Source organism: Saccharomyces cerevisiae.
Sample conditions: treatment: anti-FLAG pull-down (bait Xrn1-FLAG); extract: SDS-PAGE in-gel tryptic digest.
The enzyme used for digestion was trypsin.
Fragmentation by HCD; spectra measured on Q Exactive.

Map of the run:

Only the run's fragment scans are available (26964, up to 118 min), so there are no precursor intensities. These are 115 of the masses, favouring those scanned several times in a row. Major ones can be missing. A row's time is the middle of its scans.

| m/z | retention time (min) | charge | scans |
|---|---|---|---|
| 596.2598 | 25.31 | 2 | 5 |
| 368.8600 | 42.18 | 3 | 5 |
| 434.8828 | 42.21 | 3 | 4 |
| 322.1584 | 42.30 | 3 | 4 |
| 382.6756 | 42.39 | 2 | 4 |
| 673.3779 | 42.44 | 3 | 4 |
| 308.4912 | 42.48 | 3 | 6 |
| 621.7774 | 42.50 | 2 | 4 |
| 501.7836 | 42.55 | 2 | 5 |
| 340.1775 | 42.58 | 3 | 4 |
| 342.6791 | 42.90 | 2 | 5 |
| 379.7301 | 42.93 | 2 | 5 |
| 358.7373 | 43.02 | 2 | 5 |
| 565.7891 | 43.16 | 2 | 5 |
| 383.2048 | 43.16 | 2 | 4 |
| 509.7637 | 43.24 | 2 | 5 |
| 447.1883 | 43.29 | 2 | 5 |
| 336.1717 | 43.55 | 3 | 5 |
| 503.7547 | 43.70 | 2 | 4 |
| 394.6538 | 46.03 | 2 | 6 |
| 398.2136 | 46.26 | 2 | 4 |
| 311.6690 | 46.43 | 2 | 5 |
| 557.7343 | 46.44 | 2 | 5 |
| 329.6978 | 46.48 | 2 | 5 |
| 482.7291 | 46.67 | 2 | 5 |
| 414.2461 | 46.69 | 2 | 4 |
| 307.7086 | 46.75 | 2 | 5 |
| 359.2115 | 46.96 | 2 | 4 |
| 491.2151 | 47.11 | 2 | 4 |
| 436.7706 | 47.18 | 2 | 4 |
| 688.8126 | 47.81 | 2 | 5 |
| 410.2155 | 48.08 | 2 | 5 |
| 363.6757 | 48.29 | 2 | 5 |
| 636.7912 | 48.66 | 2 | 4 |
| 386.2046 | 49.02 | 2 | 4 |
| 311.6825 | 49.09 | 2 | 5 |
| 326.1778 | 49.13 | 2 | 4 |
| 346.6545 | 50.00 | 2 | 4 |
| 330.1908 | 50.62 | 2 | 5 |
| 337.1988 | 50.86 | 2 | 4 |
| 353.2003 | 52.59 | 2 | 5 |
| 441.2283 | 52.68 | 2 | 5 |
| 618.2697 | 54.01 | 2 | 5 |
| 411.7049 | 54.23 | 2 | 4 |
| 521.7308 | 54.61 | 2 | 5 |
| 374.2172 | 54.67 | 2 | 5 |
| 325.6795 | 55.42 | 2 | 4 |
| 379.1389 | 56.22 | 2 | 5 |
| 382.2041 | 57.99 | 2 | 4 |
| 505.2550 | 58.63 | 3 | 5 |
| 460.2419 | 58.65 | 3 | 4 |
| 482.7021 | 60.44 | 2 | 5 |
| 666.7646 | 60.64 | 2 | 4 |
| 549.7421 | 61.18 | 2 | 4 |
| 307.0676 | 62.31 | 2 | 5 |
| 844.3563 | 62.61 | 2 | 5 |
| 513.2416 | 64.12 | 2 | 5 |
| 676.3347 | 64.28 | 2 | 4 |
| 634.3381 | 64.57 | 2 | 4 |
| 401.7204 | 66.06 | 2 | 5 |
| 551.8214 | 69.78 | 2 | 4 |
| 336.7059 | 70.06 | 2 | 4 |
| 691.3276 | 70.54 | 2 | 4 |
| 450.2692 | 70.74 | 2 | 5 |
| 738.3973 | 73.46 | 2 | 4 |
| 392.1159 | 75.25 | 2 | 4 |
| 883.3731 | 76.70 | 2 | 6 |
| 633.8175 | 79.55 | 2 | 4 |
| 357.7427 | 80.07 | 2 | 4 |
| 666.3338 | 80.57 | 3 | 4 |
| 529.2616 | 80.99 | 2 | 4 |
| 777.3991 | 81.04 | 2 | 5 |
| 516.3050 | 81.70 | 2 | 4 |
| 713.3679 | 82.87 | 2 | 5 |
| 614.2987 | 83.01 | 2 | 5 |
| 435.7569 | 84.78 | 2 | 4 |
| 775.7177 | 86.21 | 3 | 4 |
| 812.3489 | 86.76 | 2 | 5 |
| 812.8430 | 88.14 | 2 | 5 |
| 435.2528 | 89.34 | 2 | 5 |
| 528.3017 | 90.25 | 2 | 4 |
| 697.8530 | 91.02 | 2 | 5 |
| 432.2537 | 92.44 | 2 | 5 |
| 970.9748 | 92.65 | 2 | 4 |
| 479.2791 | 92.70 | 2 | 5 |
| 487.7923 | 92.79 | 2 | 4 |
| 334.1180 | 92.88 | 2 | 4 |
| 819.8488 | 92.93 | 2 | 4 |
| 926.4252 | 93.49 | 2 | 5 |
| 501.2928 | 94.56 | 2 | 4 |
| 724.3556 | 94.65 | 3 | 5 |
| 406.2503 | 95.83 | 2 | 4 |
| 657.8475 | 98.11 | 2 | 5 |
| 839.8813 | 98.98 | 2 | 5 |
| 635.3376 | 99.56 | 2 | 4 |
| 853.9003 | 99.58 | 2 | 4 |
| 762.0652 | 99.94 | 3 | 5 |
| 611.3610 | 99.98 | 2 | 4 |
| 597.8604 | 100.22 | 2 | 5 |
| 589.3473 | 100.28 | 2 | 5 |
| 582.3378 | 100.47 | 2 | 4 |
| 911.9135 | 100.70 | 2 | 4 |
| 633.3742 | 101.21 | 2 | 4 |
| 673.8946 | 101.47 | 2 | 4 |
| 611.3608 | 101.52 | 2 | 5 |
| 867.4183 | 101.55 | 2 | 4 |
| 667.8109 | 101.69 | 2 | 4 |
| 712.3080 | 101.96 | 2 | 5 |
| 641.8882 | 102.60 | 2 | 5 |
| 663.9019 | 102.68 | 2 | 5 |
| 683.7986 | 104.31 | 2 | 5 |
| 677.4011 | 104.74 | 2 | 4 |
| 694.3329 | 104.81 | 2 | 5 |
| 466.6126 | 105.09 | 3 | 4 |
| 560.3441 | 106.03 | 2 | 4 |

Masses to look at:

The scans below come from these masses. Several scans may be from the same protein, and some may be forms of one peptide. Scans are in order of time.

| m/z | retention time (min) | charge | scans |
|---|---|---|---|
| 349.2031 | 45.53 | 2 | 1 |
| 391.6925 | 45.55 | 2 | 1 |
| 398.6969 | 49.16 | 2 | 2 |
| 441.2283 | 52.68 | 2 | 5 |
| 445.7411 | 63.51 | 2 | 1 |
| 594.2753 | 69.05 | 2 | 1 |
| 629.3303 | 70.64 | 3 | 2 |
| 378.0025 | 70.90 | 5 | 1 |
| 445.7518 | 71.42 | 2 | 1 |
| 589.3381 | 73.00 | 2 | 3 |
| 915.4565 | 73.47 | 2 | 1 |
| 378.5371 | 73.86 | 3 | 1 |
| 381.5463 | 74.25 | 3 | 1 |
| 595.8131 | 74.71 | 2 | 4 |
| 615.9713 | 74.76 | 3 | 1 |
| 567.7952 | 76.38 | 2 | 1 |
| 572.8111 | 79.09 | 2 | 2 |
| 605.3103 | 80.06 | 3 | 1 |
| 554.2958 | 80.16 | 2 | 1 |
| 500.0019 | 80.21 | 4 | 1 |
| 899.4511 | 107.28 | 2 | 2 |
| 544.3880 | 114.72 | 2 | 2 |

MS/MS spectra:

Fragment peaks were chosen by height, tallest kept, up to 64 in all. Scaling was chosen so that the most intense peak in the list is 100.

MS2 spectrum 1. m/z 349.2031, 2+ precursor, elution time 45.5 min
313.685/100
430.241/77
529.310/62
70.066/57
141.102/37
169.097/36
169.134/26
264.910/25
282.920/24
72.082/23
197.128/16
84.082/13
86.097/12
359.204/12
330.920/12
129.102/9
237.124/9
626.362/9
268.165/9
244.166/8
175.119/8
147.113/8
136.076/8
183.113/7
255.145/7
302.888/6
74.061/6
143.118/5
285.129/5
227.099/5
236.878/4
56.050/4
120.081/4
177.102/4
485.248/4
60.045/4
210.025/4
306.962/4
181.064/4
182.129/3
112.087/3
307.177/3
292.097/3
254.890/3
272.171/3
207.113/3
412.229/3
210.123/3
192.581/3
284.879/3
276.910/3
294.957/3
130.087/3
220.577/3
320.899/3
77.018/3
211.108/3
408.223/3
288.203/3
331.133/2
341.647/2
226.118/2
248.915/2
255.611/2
Peptide call: APVASPR
Match confidence: firm
Not ruled out: -
Ions assigned: 313.685: y(6)++ | 430.241: y(4)+ | 529.310: y(5)+ | 70.066: imm P | 141.102: a(2)+ | 169.097: b(2)+ | 169.134: internal PV-CO | 72.082: imm V | 197.128: internal PV | 359.204: y(3)+ | 626.362: y(6)+ | 268.165: b(3)+ | 175.119: y(1)+ | 255.145: y(2)-NH3+ | 60.045: imm S | 112.087: imm R-NH3 | 272.171: y(2)+ | 207.113: y(4)-NH3++ | 412.229: y(4)-H2O+ | 408.223: b(5)-H2O+

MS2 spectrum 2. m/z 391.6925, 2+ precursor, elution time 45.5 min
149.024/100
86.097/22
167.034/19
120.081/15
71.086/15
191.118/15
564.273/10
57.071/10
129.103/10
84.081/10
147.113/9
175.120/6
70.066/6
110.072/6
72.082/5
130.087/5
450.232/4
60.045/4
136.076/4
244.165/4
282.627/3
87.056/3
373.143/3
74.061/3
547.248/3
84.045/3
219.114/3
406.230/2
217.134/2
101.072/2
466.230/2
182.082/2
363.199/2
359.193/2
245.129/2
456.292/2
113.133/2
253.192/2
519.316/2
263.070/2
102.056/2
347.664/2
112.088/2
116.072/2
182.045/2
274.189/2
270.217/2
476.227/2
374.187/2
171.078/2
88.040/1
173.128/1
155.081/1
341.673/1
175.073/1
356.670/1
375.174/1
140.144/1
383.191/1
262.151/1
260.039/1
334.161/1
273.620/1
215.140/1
Peptide call: AFNSTSR
Match confidence: firm
Not ruled out: -
Ions assigned: 120.081: imm F | 191.118: a(2)+ | 564.273: y(5)+ | 175.120: y(1)+ | 450.232: y(4)+ | 60.045: imm S | 87.056: imm N | 74.061: imm T | 547.248: y(5)-NH3+ | 219.114: b(2)+ | 363.199: y(3)+ | 347.664: y(6)-NH3++ | 112.088: imm R-NH3 | 262.151: y(2)+

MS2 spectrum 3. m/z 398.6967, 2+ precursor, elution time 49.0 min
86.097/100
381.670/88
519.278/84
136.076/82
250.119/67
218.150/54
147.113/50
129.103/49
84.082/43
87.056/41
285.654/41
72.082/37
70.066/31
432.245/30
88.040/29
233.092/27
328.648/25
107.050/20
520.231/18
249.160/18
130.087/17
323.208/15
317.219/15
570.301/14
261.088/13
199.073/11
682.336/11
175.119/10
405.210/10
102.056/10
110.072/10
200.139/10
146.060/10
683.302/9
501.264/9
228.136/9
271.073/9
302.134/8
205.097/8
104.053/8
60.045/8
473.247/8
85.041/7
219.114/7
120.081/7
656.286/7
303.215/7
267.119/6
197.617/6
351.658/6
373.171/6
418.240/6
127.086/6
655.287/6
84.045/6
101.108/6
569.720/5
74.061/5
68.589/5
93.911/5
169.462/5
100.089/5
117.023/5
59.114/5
Peptide call: NYSDVAK
Match confidence: firm
Not ruled out: -
Ions assigned: 519.278: y(5)+ | 136.076: imm Y | 250.119: a(2)+ | 218.150: y(2)+ | 147.113: y(1)+ | 129.103: y(1)-H2O+ | 84.082: imm K-NH3 | 87.056: a(1)+ | 72.082: imm V | 432.245: y(4)+ | 88.040: imm D | 130.087: y(1)-NH3+ | 317.219: y(3)+ | 261.088: b(2)-NH3+ | 682.336: y(6)+ | 200.139: y(2)-H2O+ | 501.264: y(5)-H2O+ | 302.134: internal SDV | 60.045: imm S | 373.171: internal SDVA | 101.108: imm K

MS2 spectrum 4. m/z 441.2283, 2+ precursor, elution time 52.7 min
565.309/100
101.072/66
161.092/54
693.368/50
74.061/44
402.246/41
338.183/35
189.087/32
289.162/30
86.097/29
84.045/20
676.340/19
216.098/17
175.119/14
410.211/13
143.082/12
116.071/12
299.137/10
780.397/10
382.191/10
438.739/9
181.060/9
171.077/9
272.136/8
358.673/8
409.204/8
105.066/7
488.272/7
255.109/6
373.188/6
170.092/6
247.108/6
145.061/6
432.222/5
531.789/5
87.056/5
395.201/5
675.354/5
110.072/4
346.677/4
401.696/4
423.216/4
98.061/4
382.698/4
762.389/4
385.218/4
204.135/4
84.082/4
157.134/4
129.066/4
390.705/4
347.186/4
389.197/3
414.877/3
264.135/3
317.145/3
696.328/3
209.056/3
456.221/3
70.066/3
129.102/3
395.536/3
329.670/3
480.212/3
Peptide call: TSQYINR
Match confidence: firm
Not ruled out: -
Ions assigned: 565.309: y(4)+ | 101.072: imm Q | 161.092: a(2)+ | 693.368: y(5)+ | 74.061: a(1)+ | 402.246: y(3)+ | 189.087: b(2)+ | 289.162: y(2)+ | 86.097: imm L/I | 84.045: imm Q-NH3 | 676.340: y(5)-NH3+ | 216.098: internal SQ | 175.119: y(1)+ | 299.137: b(3)-H2O+ | 780.397: y(6)+ | 382.191: y(6)-NH3++ | 171.077: b(2)-H2O+ | 272.136: y(2)-NH3+ | 432.222: precursor-H2O++ | 87.056: imm N | 762.389: y(6)-H2O+ | 385.218: y(3)-NH3+ | 390.705: y(6)++ | 347.186: y(5)++ | 317.145: b(3)+ | 480.212: b(4)+

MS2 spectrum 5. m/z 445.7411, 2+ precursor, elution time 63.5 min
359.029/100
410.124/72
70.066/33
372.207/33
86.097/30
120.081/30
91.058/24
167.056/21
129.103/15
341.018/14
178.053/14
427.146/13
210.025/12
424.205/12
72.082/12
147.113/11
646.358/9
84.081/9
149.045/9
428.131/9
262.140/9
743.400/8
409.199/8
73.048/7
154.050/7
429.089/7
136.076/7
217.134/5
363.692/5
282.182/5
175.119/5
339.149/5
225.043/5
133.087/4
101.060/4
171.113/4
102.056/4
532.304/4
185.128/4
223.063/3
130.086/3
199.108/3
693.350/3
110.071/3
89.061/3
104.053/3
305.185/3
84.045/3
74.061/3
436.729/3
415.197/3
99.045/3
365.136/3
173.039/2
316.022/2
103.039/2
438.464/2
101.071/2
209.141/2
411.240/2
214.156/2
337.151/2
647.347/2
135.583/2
Peptide call: FPNNISAK
Match confidence: firm
Not ruled out: -
Ions assigned: 70.066: imm P | 372.207: y(7)++ | 86.097: imm L/I | 120.081: imm F | 129.103: y(1)-H2O+ | 147.113: y(1)+ | 646.358: y(6)+ | 84.081: imm K-NH3 | 743.400: y(7)+ | 217.134: a(2)+ | 363.692: y(7)-NH3++ | 532.304: y(5)+ | 130.086: y(1)-NH3+ | 305.185: y(3)+ | 436.729: precursor-H2O++

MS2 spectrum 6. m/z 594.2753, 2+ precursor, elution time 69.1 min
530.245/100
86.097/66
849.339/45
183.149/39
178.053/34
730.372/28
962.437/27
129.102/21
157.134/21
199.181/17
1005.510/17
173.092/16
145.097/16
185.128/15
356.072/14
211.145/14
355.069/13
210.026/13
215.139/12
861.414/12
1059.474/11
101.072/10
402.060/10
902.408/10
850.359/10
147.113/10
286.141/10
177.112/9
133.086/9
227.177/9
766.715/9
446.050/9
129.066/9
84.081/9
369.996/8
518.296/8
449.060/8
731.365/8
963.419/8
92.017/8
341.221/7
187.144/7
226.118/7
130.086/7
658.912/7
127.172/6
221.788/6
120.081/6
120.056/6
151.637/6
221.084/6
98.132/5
Peptide call: GAPIC[Carbamidomethyl]SEYYK
Match confidence: good
Not ruled out: -
Ions assigned: 530.245: y(8)++ | 86.097: imm L/I | 849.339: y(6)+ | 962.437: y(7)+ | 129.102: y(1)-H2O+ | 1059.474: y(8)+ | 101.072: a(2)+ | 147.113: y(1)+ | 129.066: b(2)+ | 84.081: imm K-NH3 | 226.118: b(3)+ | 130.086: y(1)-NH3+

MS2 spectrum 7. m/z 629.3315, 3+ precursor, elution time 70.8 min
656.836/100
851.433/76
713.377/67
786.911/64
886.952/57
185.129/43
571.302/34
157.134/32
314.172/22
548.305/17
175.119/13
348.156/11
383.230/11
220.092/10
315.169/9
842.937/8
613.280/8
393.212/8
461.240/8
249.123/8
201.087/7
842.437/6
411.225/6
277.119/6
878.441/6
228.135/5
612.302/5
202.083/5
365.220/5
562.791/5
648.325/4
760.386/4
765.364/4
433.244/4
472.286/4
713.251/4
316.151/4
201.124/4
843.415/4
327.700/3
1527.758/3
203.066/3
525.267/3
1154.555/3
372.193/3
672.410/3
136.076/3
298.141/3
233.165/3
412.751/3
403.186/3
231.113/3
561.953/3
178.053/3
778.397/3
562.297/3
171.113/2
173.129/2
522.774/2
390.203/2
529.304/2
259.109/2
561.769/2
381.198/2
Peptide call: IAEFLGNPGARPDVHHR
Match confidence: firm
Not ruled out: -
Ions assigned: 656.836: y(12)++ | 851.433: y(15)++ | 713.377: y(13)++ | 786.911: y(14)++ | 886.952: y(16)++ | 185.129: b(2)+ | 571.302: y(10)++ | 157.134: a(2)+ | 314.172: b(3)+ | 548.305: y(4)+ | 175.119: y(1)+ | 348.156: internal AEF | 461.240: b(4)+ | 249.123: internal EF-CO | 201.087: internal AE | 842.437: b(8)+ | 277.119: internal EF | 878.441: y(16)-NH3++ | 562.791: y(10)-NH3++ | 648.325: y(12)-NH3++ | 760.386: y(6)+ | 433.244: a(4)+ | 372.193: internal EFL-H2O | 778.397: y(14)-NH3++ | 562.297: y(10)-H2O++ | 171.113: internal LG | 522.774: y(9)++ | 390.203: internal EFL | 259.109: internal EF-H2O

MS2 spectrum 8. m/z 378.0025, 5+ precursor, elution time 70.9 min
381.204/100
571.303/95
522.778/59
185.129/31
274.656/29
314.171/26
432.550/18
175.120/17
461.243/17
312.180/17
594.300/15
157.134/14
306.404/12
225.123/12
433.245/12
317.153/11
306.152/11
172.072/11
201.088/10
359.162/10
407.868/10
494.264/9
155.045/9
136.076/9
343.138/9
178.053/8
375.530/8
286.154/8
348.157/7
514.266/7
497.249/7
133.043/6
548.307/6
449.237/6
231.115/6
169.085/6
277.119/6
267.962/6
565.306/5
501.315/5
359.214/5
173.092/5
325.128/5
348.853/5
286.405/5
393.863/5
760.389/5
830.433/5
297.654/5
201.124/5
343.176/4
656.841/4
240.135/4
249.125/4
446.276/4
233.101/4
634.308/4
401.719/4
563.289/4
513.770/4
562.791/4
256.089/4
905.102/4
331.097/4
The same neutral mass as scan 7, in a different charge state and at about the same time. Shared peaks include that scan's b(3)+, b(4)+, y(1)+, y(4)+, y(6)+, y(9)++, y(10)++ and y(12)++.
Peptide call: IAEFLGNPGARPDVHHR
Match confidence: firm
Not ruled out: -
Ions assigned: 381.204: y(10)+++ | 571.303: y(10)++ | 522.778: y(9)++ | 185.129: b(2)+ | 274.656: y(4)++ | 314.171: b(3)+ | 175.120: y(1)+ | 461.243: b(4)+ | 312.180: y(2)+ | 594.300: internal PGARPD | 157.134: a(2)+ | 225.123: y(3)++ | 433.245: a(4)+ | 172.072: internal GN | 201.088: internal AE | 494.264: y(8)++ | 348.157: internal AEF | 514.266: y(9)-NH3++ | 548.307: y(4)+ | 449.237: y(3)+ | 277.119: internal EF | 173.092: internal AE-CO | 348.853: y(9)+++ | 760.389: y(6)+ | 656.841: y(12)++ | 249.125: internal EF-CO | 563.289: y(10)-NH3++ isotope | 513.770: y(9)-H2O++ | 562.791: y(10)-NH3++

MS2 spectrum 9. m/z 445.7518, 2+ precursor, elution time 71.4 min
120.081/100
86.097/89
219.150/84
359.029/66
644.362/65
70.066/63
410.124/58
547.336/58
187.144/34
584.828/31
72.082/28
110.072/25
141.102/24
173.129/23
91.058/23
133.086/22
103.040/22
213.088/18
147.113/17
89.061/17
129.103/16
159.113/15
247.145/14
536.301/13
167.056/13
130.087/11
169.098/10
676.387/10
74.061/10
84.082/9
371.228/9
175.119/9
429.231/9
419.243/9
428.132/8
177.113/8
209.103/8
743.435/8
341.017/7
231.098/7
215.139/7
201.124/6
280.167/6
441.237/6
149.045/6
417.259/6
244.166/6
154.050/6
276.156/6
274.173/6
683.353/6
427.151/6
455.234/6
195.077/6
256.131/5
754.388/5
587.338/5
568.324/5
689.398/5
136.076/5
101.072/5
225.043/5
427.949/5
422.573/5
Peptide call: FVGPTLEK
Match confidence: firm
Not ruled out: -
Ions assigned: 120.081: imm F | 86.097: imm L/I | 219.150: a(2)+ | 644.362: y(6)+ | 70.066: imm P | 187.144: internal TL-CO | 72.082: imm V | 147.113: y(1)+ | 129.103: y(1)-H2O+ | 247.145: b(2)+ | 130.087: y(1)-NH3+ | 74.061: imm T | 84.082: imm K-NH3 | 371.228: y(3)-H2O+ | 743.435: y(7)+ | 215.139: internal TL | 441.237: internal PTLE | 276.156: y(2)+ | 256.131: internal GPT | 587.338: y(5)+

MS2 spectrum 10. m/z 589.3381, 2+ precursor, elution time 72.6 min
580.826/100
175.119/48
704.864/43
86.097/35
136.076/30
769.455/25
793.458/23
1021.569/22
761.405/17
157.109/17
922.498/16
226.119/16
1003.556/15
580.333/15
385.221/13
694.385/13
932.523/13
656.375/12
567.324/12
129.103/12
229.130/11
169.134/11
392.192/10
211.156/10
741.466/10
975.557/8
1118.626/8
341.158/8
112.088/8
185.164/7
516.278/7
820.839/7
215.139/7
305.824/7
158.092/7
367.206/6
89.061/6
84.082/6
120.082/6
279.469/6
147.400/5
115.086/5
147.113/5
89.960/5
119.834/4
Peptide call: RVEVTALYAR
Match confidence: firm
Not ruled out: -
Ions assigned: 580.826: precursor-NH3++ | 175.119: y(1)+ | 86.097: imm L/I | 136.076: imm Y | 769.455: b(7)+ | 793.458: y(7)+ | 1021.569: y(9)+ | 157.109: y(1)-H2O+ | 922.498: y(8)+ | 1003.556: b(9)+ | 580.333: precursor-H2O++ | 385.221: b(3)+ | 694.385: y(6)+ | 932.523: b(8)+ | 656.375: b(6)+ | 567.324: b(5)-H2O+ | 229.130: y(2)-NH3+ | 392.192: y(3)-NH3+ | 741.466: a(7)+ | 975.557: a(9)+ | 112.088: imm R-NH3 | 158.092: y(1)-NH3+ | 367.206: b(3)-H2O+

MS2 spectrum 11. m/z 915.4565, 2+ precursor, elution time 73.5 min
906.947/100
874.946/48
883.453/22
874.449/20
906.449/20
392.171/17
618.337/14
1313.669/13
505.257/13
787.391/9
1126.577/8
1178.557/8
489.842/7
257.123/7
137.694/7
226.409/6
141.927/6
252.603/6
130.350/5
Peptide call: QQLM[Oxidation]STHEQILIC[Carbamidomethyl]GR
Match confidence: good
Not ruled out: -
Ions assigned: 906.947: precursor-NH3++ | 883.453: precursor-CH4SO++ | 906.449: precursor-H2O++ | 392.171: y(3)+ | 618.337: y(5)+ | 1313.669: y(11)+ | 505.257: y(4)+ | 787.391: y(13)++ | 257.123: b(2)+

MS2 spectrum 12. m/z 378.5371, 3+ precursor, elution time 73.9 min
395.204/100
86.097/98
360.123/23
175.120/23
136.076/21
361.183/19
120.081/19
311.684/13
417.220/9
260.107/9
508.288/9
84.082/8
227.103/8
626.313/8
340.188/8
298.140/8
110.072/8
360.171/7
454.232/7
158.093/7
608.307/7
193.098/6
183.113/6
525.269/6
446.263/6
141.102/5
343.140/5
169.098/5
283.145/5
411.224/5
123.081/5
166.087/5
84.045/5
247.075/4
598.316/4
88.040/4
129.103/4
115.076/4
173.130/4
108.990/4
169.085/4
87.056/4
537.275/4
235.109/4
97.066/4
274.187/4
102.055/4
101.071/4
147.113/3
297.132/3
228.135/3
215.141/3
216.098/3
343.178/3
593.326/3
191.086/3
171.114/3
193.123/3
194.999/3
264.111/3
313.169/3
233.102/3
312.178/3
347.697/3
Peptide call: APEINTIGYR
Match confidence: firm
Not ruled out: -
Ions assigned: 395.204: y(3)+ | 86.097: imm L/I | 175.120: y(1)+ | 136.076: imm Y | 508.288: y(4)+ | 227.103: internal PE | 626.313: b(6)+ | 340.188: internal PEI | 298.140: b(3)+ | 454.232: internal PEIN | 158.093: y(1)-NH3+ | 608.307: b(6)-H2O+ | 525.269: b(5)+ | 141.102: a(2)+ | 169.098: b(2)+ | 411.224: b(4)+ | 84.045: imm E-H2O | 87.056: imm N | 102.055: imm E | 228.135: internal IN | 215.141: internal TI | 216.098: internal NT | 171.114: internal IG

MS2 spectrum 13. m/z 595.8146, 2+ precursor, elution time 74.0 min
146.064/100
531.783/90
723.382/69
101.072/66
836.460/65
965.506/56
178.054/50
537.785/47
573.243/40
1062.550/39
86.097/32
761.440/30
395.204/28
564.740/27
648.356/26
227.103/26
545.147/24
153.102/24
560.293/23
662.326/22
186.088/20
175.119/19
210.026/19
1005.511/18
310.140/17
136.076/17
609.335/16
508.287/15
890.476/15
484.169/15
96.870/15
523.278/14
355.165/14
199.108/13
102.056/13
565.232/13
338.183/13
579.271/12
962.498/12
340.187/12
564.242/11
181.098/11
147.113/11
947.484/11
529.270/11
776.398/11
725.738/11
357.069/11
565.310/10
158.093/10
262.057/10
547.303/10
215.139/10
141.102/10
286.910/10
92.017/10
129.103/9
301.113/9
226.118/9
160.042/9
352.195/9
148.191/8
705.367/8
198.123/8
Against scan 12, the neutral mass is about 57.03 Da heavier. Recurring here: scan 12's y(1)+, y(3)+ and y(4)+. Shifted by that mass: that scan's b(2)+ to 226.118, b(3)+ to 355.165.
Peptide call: [Carbamidomethyl]-APEINTIGYR
Match confidence: good
Not ruled out: -
Ions assigned: 531.783: y(9)++ | 723.382: y(6)+ | 101.072: a(1)+ | 836.460: y(7)+ | 965.506: y(8)+ | 1062.550: y(9)+ | 86.097: imm L/I | 395.204: y(3)+ | 227.103: internal PE | 175.119: y(1)+ | 136.076: imm Y | 609.335: y(5)+ | 508.287: y(4)+ | 355.165: b(3)+ | 199.108: internal PE-CO | 102.056: imm E | 338.183: y(2)+ | 340.187: internal PEI | 947.484: y(8)-H2O+ | 158.093: y(1)-NH3+ | 215.139: internal TI | 226.118: b(2)+ | 705.367: y(6)-H2O+ | 198.123: a(2)+

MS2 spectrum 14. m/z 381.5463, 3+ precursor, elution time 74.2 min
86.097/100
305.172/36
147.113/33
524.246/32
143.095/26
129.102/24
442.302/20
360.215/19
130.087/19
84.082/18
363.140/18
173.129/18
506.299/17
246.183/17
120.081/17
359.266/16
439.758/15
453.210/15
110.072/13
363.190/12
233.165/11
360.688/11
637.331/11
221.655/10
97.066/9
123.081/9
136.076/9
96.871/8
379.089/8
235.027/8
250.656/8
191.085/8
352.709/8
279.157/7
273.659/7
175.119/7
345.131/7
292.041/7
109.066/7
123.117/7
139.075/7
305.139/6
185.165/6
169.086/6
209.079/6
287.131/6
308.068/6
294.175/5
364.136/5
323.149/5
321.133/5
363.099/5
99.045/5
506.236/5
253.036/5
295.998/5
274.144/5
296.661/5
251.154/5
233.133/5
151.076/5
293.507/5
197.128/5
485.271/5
Peptide call: SLHDAIM[Oxidation]IVK
Match confidence: firm
Not ruled out: -
Ions assigned: 86.097: imm L/I | 147.113: y(1)+ | 524.246: b(5)+ | 129.102: y(1)-H2O+ | 442.302: y(4)-CH4SO+ | 360.215: precursor-CH4SO+++ | 130.087: y(1)-NH3+ | 84.082: imm K-NH3 | 173.129: a(2)+ | 506.299: y(4)+ | 246.183: y(2)+ | 359.266: y(3)+ | 453.210: b(4)+ | 110.072: imm H | 637.331: b(6)+ | 506.236: b(5)-H2O+

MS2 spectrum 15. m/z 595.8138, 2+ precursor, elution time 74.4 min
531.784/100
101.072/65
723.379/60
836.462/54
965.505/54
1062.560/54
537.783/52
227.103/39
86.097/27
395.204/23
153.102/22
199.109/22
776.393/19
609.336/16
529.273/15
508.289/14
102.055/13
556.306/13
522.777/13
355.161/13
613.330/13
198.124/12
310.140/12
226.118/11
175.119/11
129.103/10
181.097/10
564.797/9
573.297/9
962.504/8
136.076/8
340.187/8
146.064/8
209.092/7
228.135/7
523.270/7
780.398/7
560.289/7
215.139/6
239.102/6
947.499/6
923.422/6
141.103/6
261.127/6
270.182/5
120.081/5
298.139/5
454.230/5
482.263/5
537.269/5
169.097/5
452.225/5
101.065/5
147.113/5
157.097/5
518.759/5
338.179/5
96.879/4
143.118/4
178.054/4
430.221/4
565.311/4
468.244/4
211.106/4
The same precursor as scan 13 and at about the same time. Shared peaks include that scan's y(3)+, y(4)+, y(5)+, y(6)+, y(7)+, y(8)+, y(9)+ and y(9)++.
Peptide call: [Carbamidomethyl]-APEINTIGYR
Match confidence: good
Not ruled out: -
Ions assigned: 531.784: y(9)++ | 101.072: a(1)+ | 723.379: y(6)+ | 836.462: y(7)+ | 965.505: y(8)+ | 1062.560: y(9)+ | 227.103: internal PE | 86.097: imm L/I | 395.204: y(3)+ | 199.109: internal PE-CO | 609.336: y(5)+ | 508.289: y(4)+ | 102.055: imm E | 522.777: y(9)-H2O++ | 355.161: b(3)+ | 198.124: a(2)+ | 226.118: b(2)+ | 175.119: y(1)+ | 136.076: imm Y | 340.187: internal PEI | 209.092: internal PE-H2O | 228.135: internal IN | 523.270: y(9)-NH3++ | 215.139: internal TI | 947.499: y(8)-H2O+ | 454.230: internal PEIN | 338.179: y(2)+ | 468.244: b(4)+

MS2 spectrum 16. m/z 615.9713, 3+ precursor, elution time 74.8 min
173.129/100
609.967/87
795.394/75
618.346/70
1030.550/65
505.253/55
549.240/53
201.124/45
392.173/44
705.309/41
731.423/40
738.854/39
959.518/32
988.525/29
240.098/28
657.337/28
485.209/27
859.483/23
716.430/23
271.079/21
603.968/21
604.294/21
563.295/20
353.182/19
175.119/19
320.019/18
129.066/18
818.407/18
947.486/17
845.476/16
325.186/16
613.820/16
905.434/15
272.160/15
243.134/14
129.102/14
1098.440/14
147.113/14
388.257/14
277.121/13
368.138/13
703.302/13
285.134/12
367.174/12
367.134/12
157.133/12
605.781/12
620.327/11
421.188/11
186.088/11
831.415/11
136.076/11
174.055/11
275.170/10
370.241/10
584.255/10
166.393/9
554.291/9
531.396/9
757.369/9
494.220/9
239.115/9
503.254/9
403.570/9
Relative to scan 11, the neutral mass is about 15.99 Da heavier. Shared peaks include that scan's y(3)+, y(4)+ and y(5)+. Shifted by that mass, divided by the ion's charge: that scan's y(13)++ to 795.394.
Peptide call: QQLM[Dioxidation]STHEQILIC[Carbamidomethyl]GR
Match confidence: good
Not ruled out: -
Ions assigned: 609.967: precursor-H2O+++ | 795.394: y(13)++ | 618.346: y(5)+ | 505.253: y(4)+ | 549.240: b(9)-H2O++ | 392.173: y(3)+ | 731.423: y(6)+ | 738.854: y(12)++ | 988.525: y(8)+ | 240.098: b(2)-NH3+ | 657.337: y(11)++ | 485.209: b(8)-H2O++ | 859.483: y(7)+ | 563.295: y(9)++ | 353.182: b(3)-NH3+ | 175.119: y(1)+ | 613.820: y(10)++ | 1098.440: b(9)-NH3+ | 277.121: internal LM[Dioxidation] | 703.302: b(6)-H2O+ | 605.781: b(10)-H2O++ | 554.291: y(9)-H2O++ | 494.220: b(8)++ | 239.115: b(2)-H2O+

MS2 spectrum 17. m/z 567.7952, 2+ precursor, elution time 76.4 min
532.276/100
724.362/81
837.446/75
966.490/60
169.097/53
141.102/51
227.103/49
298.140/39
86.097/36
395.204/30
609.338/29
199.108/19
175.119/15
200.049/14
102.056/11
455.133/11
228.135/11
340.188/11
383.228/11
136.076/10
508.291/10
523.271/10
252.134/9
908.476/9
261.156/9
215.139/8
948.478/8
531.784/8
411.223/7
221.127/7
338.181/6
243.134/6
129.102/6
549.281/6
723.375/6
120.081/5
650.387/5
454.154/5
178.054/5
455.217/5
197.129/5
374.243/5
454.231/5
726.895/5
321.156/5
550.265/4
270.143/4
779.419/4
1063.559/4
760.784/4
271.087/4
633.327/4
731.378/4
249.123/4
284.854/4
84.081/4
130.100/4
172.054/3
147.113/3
Compared with scan 12, the neutral mass is about 0.99 Da heavier. The peaks in common include scan 12's b(2)+, b(3)+, b(4)+, y(1)+, y(3)+ and y(4)+.
Peptide call: APEIN[Deamidated]TIGYR
Match confidence: firm
Not ruled out: -
Ions assigned: 532.276: y(9)++ | 724.362: y(6)+ | 837.446: y(7)+ | 966.490: y(8)+ | 169.097: b(2)+ | 141.102: a(2)+ | 227.103: internal PE | 298.140: b(3)+ | 86.097: imm L/I | 395.204: y(3)+ | 609.338: y(5)+ | 199.108: internal PE-CO | 175.119: y(1)+ | 102.056: imm E | 340.188: internal PEI | 383.228: a(4)+ | 136.076: imm Y | 508.291: y(4)+ | 523.271: y(9)-H2O++ | 215.139: internal TI | 948.478: y(8)-H2O+ | 411.223: b(4)+ | 338.181: y(2)+ | 243.134: internal EI | 455.217: internal PEIN[Deamidated] | 197.129: internal TI-H2O | 321.156: y(2)-NH3+ | 270.143: a(3)+

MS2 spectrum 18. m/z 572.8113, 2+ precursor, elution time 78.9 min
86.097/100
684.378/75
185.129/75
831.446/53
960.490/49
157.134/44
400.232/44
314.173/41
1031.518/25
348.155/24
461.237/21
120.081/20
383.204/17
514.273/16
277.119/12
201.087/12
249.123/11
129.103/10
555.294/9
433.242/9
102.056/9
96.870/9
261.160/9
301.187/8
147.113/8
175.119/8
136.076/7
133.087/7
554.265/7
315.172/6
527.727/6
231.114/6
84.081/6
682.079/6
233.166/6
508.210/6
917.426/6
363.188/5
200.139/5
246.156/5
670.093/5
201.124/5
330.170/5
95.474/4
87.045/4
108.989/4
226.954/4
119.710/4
Relative to scan 7, the neutral mass is about 741.36 Da lighter. The peaks in common include that scan's b(2)+, b(3)+, b(4)+ and y(1)+.
Peptide call: IAEFLGNPGAR
Match confidence: firm
Not ruled out: -
Ions assigned: 86.097: imm L/I | 684.378: y(7)+ | 185.129: b(2)+ | 831.446: y(8)+ | 960.490: y(9)+ | 157.134: a(2)+ | 400.232: y(4)+ | 314.173: b(3)+ | 1031.518: y(10)+ | 348.155: internal AEF | 461.237: b(4)+ | 120.081: imm F | 383.204: y(4)-NH3+ | 514.273: y(5)+ | 277.119: internal EF | 201.087: internal AE | 249.123: y(5)-NH3++ | 433.242: a(4)+ | 102.056: imm E | 261.160: internal FL | 175.119: y(1)+ | 554.265: y(6)-NH3+ | 233.166: internal FL-CO | 246.156: y(2)+

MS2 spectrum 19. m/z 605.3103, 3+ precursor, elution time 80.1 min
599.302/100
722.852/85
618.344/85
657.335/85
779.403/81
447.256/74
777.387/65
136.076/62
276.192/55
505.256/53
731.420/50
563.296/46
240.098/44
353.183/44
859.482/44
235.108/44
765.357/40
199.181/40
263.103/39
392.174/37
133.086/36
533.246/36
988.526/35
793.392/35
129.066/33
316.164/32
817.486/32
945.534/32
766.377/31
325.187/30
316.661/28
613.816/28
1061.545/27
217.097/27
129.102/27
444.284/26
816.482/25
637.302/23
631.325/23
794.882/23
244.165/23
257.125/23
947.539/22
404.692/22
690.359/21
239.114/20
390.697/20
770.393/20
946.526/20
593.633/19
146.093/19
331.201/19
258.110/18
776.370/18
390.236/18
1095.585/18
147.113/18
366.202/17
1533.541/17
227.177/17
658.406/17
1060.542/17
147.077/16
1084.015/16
Compared with scan 11, this peptide measures about 15.99 Da lighter. Shared peaks include scan 11's b(2)+, y(3)+, y(4)+ and y(5)+. Moved by the same mass, divided by the ion's charge: that scan's y(13)++ to 779.403.
Peptide call: QQLMSTHEQILIC[Carbamidomethyl]GR
Match confidence: firm
Not ruled out: -
Ions assigned: 599.302: precursor-H2O+++ | 722.852: y(12)++ | 618.344: y(5)+ | 657.335: y(11)++ | 779.403: y(13)++ | 505.256: y(4)+ | 731.420: y(6)+ | 563.296: y(9)++ | 240.098: b(2)-NH3+ | 353.183: b(3)-NH3+ | 859.482: y(7)+ | 199.181: internal IL-CO | 392.174: y(3)+ | 533.246: b(9)-H2O++ | 988.526: y(8)+ | 613.816: y(10)++ | 257.125: b(2)+ | 404.692: b(7)-H2O++ | 239.114: b(2)-H2O+ | 770.393: y(13)-H2O++ | 258.110: internal EQ | 227.177: internal IL

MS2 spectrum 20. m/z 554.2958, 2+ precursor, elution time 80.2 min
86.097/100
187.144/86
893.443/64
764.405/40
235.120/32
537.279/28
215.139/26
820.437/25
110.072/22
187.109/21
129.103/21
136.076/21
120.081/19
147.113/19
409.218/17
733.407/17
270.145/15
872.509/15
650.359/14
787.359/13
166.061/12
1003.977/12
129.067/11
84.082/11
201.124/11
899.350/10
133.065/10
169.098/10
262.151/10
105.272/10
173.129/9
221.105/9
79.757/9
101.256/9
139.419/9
Peptide call: TLENLQFSR
Match confidence: firm
Not ruled out: -
Ions assigned: 86.097: imm L/I | 187.144: a(2)+ | 893.443: y(7)+ | 764.405: y(6)+ | 537.279: y(4)+ | 215.139: b(2)+ | 120.081: imm F | 409.218: y(3)+ | 650.359: y(5)+ | 262.151: y(2)+

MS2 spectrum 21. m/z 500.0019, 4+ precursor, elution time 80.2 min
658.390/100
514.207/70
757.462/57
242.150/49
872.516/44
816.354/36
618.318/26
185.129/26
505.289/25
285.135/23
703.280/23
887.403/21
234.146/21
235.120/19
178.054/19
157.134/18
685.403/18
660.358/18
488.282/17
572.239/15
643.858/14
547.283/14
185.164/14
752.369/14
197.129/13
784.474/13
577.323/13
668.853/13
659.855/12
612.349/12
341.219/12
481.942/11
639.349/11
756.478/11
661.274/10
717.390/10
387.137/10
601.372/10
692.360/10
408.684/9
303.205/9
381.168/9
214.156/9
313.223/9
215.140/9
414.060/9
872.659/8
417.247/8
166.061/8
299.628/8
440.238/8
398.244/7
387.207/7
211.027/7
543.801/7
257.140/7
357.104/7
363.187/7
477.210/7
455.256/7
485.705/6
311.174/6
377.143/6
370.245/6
Peptide call: HFNDFETPHPVVTIESK
Match confidence: firm
Not ruled out: -
Ions assigned: 514.207: b(4)+ | 872.516: y(8)+ | 505.289: y(9)++ | 285.135: b(2)+ | 234.146: y(2)+ | 660.358: y(12)-H2O++ isotope | 577.323: y(5)+ | 668.853: y(12)++ | 659.855: y(12)-H2O++ | 661.274: b(5)+ | 381.168: b(3)-H2O+ | 257.140: a(2)+ | 363.187: y(3)+ | 485.705: b(8)-H2O++ | 377.143: internal FND

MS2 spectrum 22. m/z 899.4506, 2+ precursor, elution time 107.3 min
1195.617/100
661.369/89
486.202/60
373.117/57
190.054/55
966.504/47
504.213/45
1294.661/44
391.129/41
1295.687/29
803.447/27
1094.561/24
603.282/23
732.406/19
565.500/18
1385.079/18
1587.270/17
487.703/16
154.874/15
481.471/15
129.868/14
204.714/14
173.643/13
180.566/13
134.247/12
Peptide call: [Acetyl]-M[Oxidation]NSLVTQYAAPLFER
Match confidence: firm
Not ruled out: -
Ions assigned: 1195.617: y(10)+ | 661.369: y(5)+ | 486.202: b(4)-H2O+ | 373.117: b(3)-H2O+ | 190.054: b(1)+ | 966.504: y(8)+ | 504.213: b(4)+ | 391.129: b(3)+ | 803.447: y(7)+ | 1094.561: y(9)+ | 603.282: b(5)+ | 732.406: y(6)+

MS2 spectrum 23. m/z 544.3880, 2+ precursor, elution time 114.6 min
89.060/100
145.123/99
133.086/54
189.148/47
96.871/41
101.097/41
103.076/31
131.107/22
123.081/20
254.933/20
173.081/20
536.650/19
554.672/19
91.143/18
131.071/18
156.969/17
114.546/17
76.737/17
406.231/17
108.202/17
Peptide call: unidentified

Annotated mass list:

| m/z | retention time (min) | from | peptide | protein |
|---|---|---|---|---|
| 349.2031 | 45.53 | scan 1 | APVASPR | MRH1 |
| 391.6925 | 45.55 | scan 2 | AFNSTSR | HMG1 (or a close relative) |
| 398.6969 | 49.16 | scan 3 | NYSDVAK | FET4 |
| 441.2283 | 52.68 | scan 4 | TSQYINR | FET4 |
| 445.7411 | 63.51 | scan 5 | FPNNISAK | ARE2 |
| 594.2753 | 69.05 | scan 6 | GAPIC[Carbamidomethyl]SEYYK | FAA4 |
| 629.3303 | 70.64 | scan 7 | IAEFLGNPGARPDVHHR | FET4 |
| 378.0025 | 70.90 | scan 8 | IAEFLGNPGARPDVHHR | FET4 |
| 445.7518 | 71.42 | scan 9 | FVGPTLEK | ARE2 |
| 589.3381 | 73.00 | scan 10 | RVEVTALYAR | FET4 |
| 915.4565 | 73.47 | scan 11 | QQLM[Oxidation]STHEQILIC[Carbamidomethyl]GR | FET4 |
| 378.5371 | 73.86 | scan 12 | APEINTIGYR | FET4 |
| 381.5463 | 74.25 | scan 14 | SLHDAIM[Oxidation]IVK | CCT7 |
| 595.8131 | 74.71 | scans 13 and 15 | [Carbamidomethyl]-APEINTIGYR | FET4 |
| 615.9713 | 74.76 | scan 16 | QQLM[Dioxidation]STHEQILIC[Carbamidomethyl]GR | FET4 |
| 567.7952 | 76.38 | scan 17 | APEIN[Deamidated]TIGYR | FET4 |
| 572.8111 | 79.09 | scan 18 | IAEFLGNPGAR | FET4 |
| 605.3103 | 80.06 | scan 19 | QQLMSTHEQILIC[Carbamidomethyl]GR | FET4 |
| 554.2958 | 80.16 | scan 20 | TLENLQFSR | MDM20 |
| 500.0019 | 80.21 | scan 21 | HFNDFETPHPVVTIESK | FET4 |
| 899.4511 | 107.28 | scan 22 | [Acetyl]-M[Oxidation]NSLVTQYAAPLFER | ELO2 |
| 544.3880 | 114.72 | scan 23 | not assigned | - |

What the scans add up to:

- Scans 3, 4, 7, 8, 10, 11, 12, 13, 15, 16, 17, 18, 19 and 21: 8 peptides of Low-affinity Fe(2+) transport protein (FET4, P40988). These scans cover residues 4-20, 145-159, 324-340, 418-424, 445-461 and 523-532 of its 552 residues.
- Scans 5 and 9: 2 peptides of Sterol O-acyltransferase 2 (ARE2, P53629). These scans cover residues 147-154 and 400-407 of its 642 residues.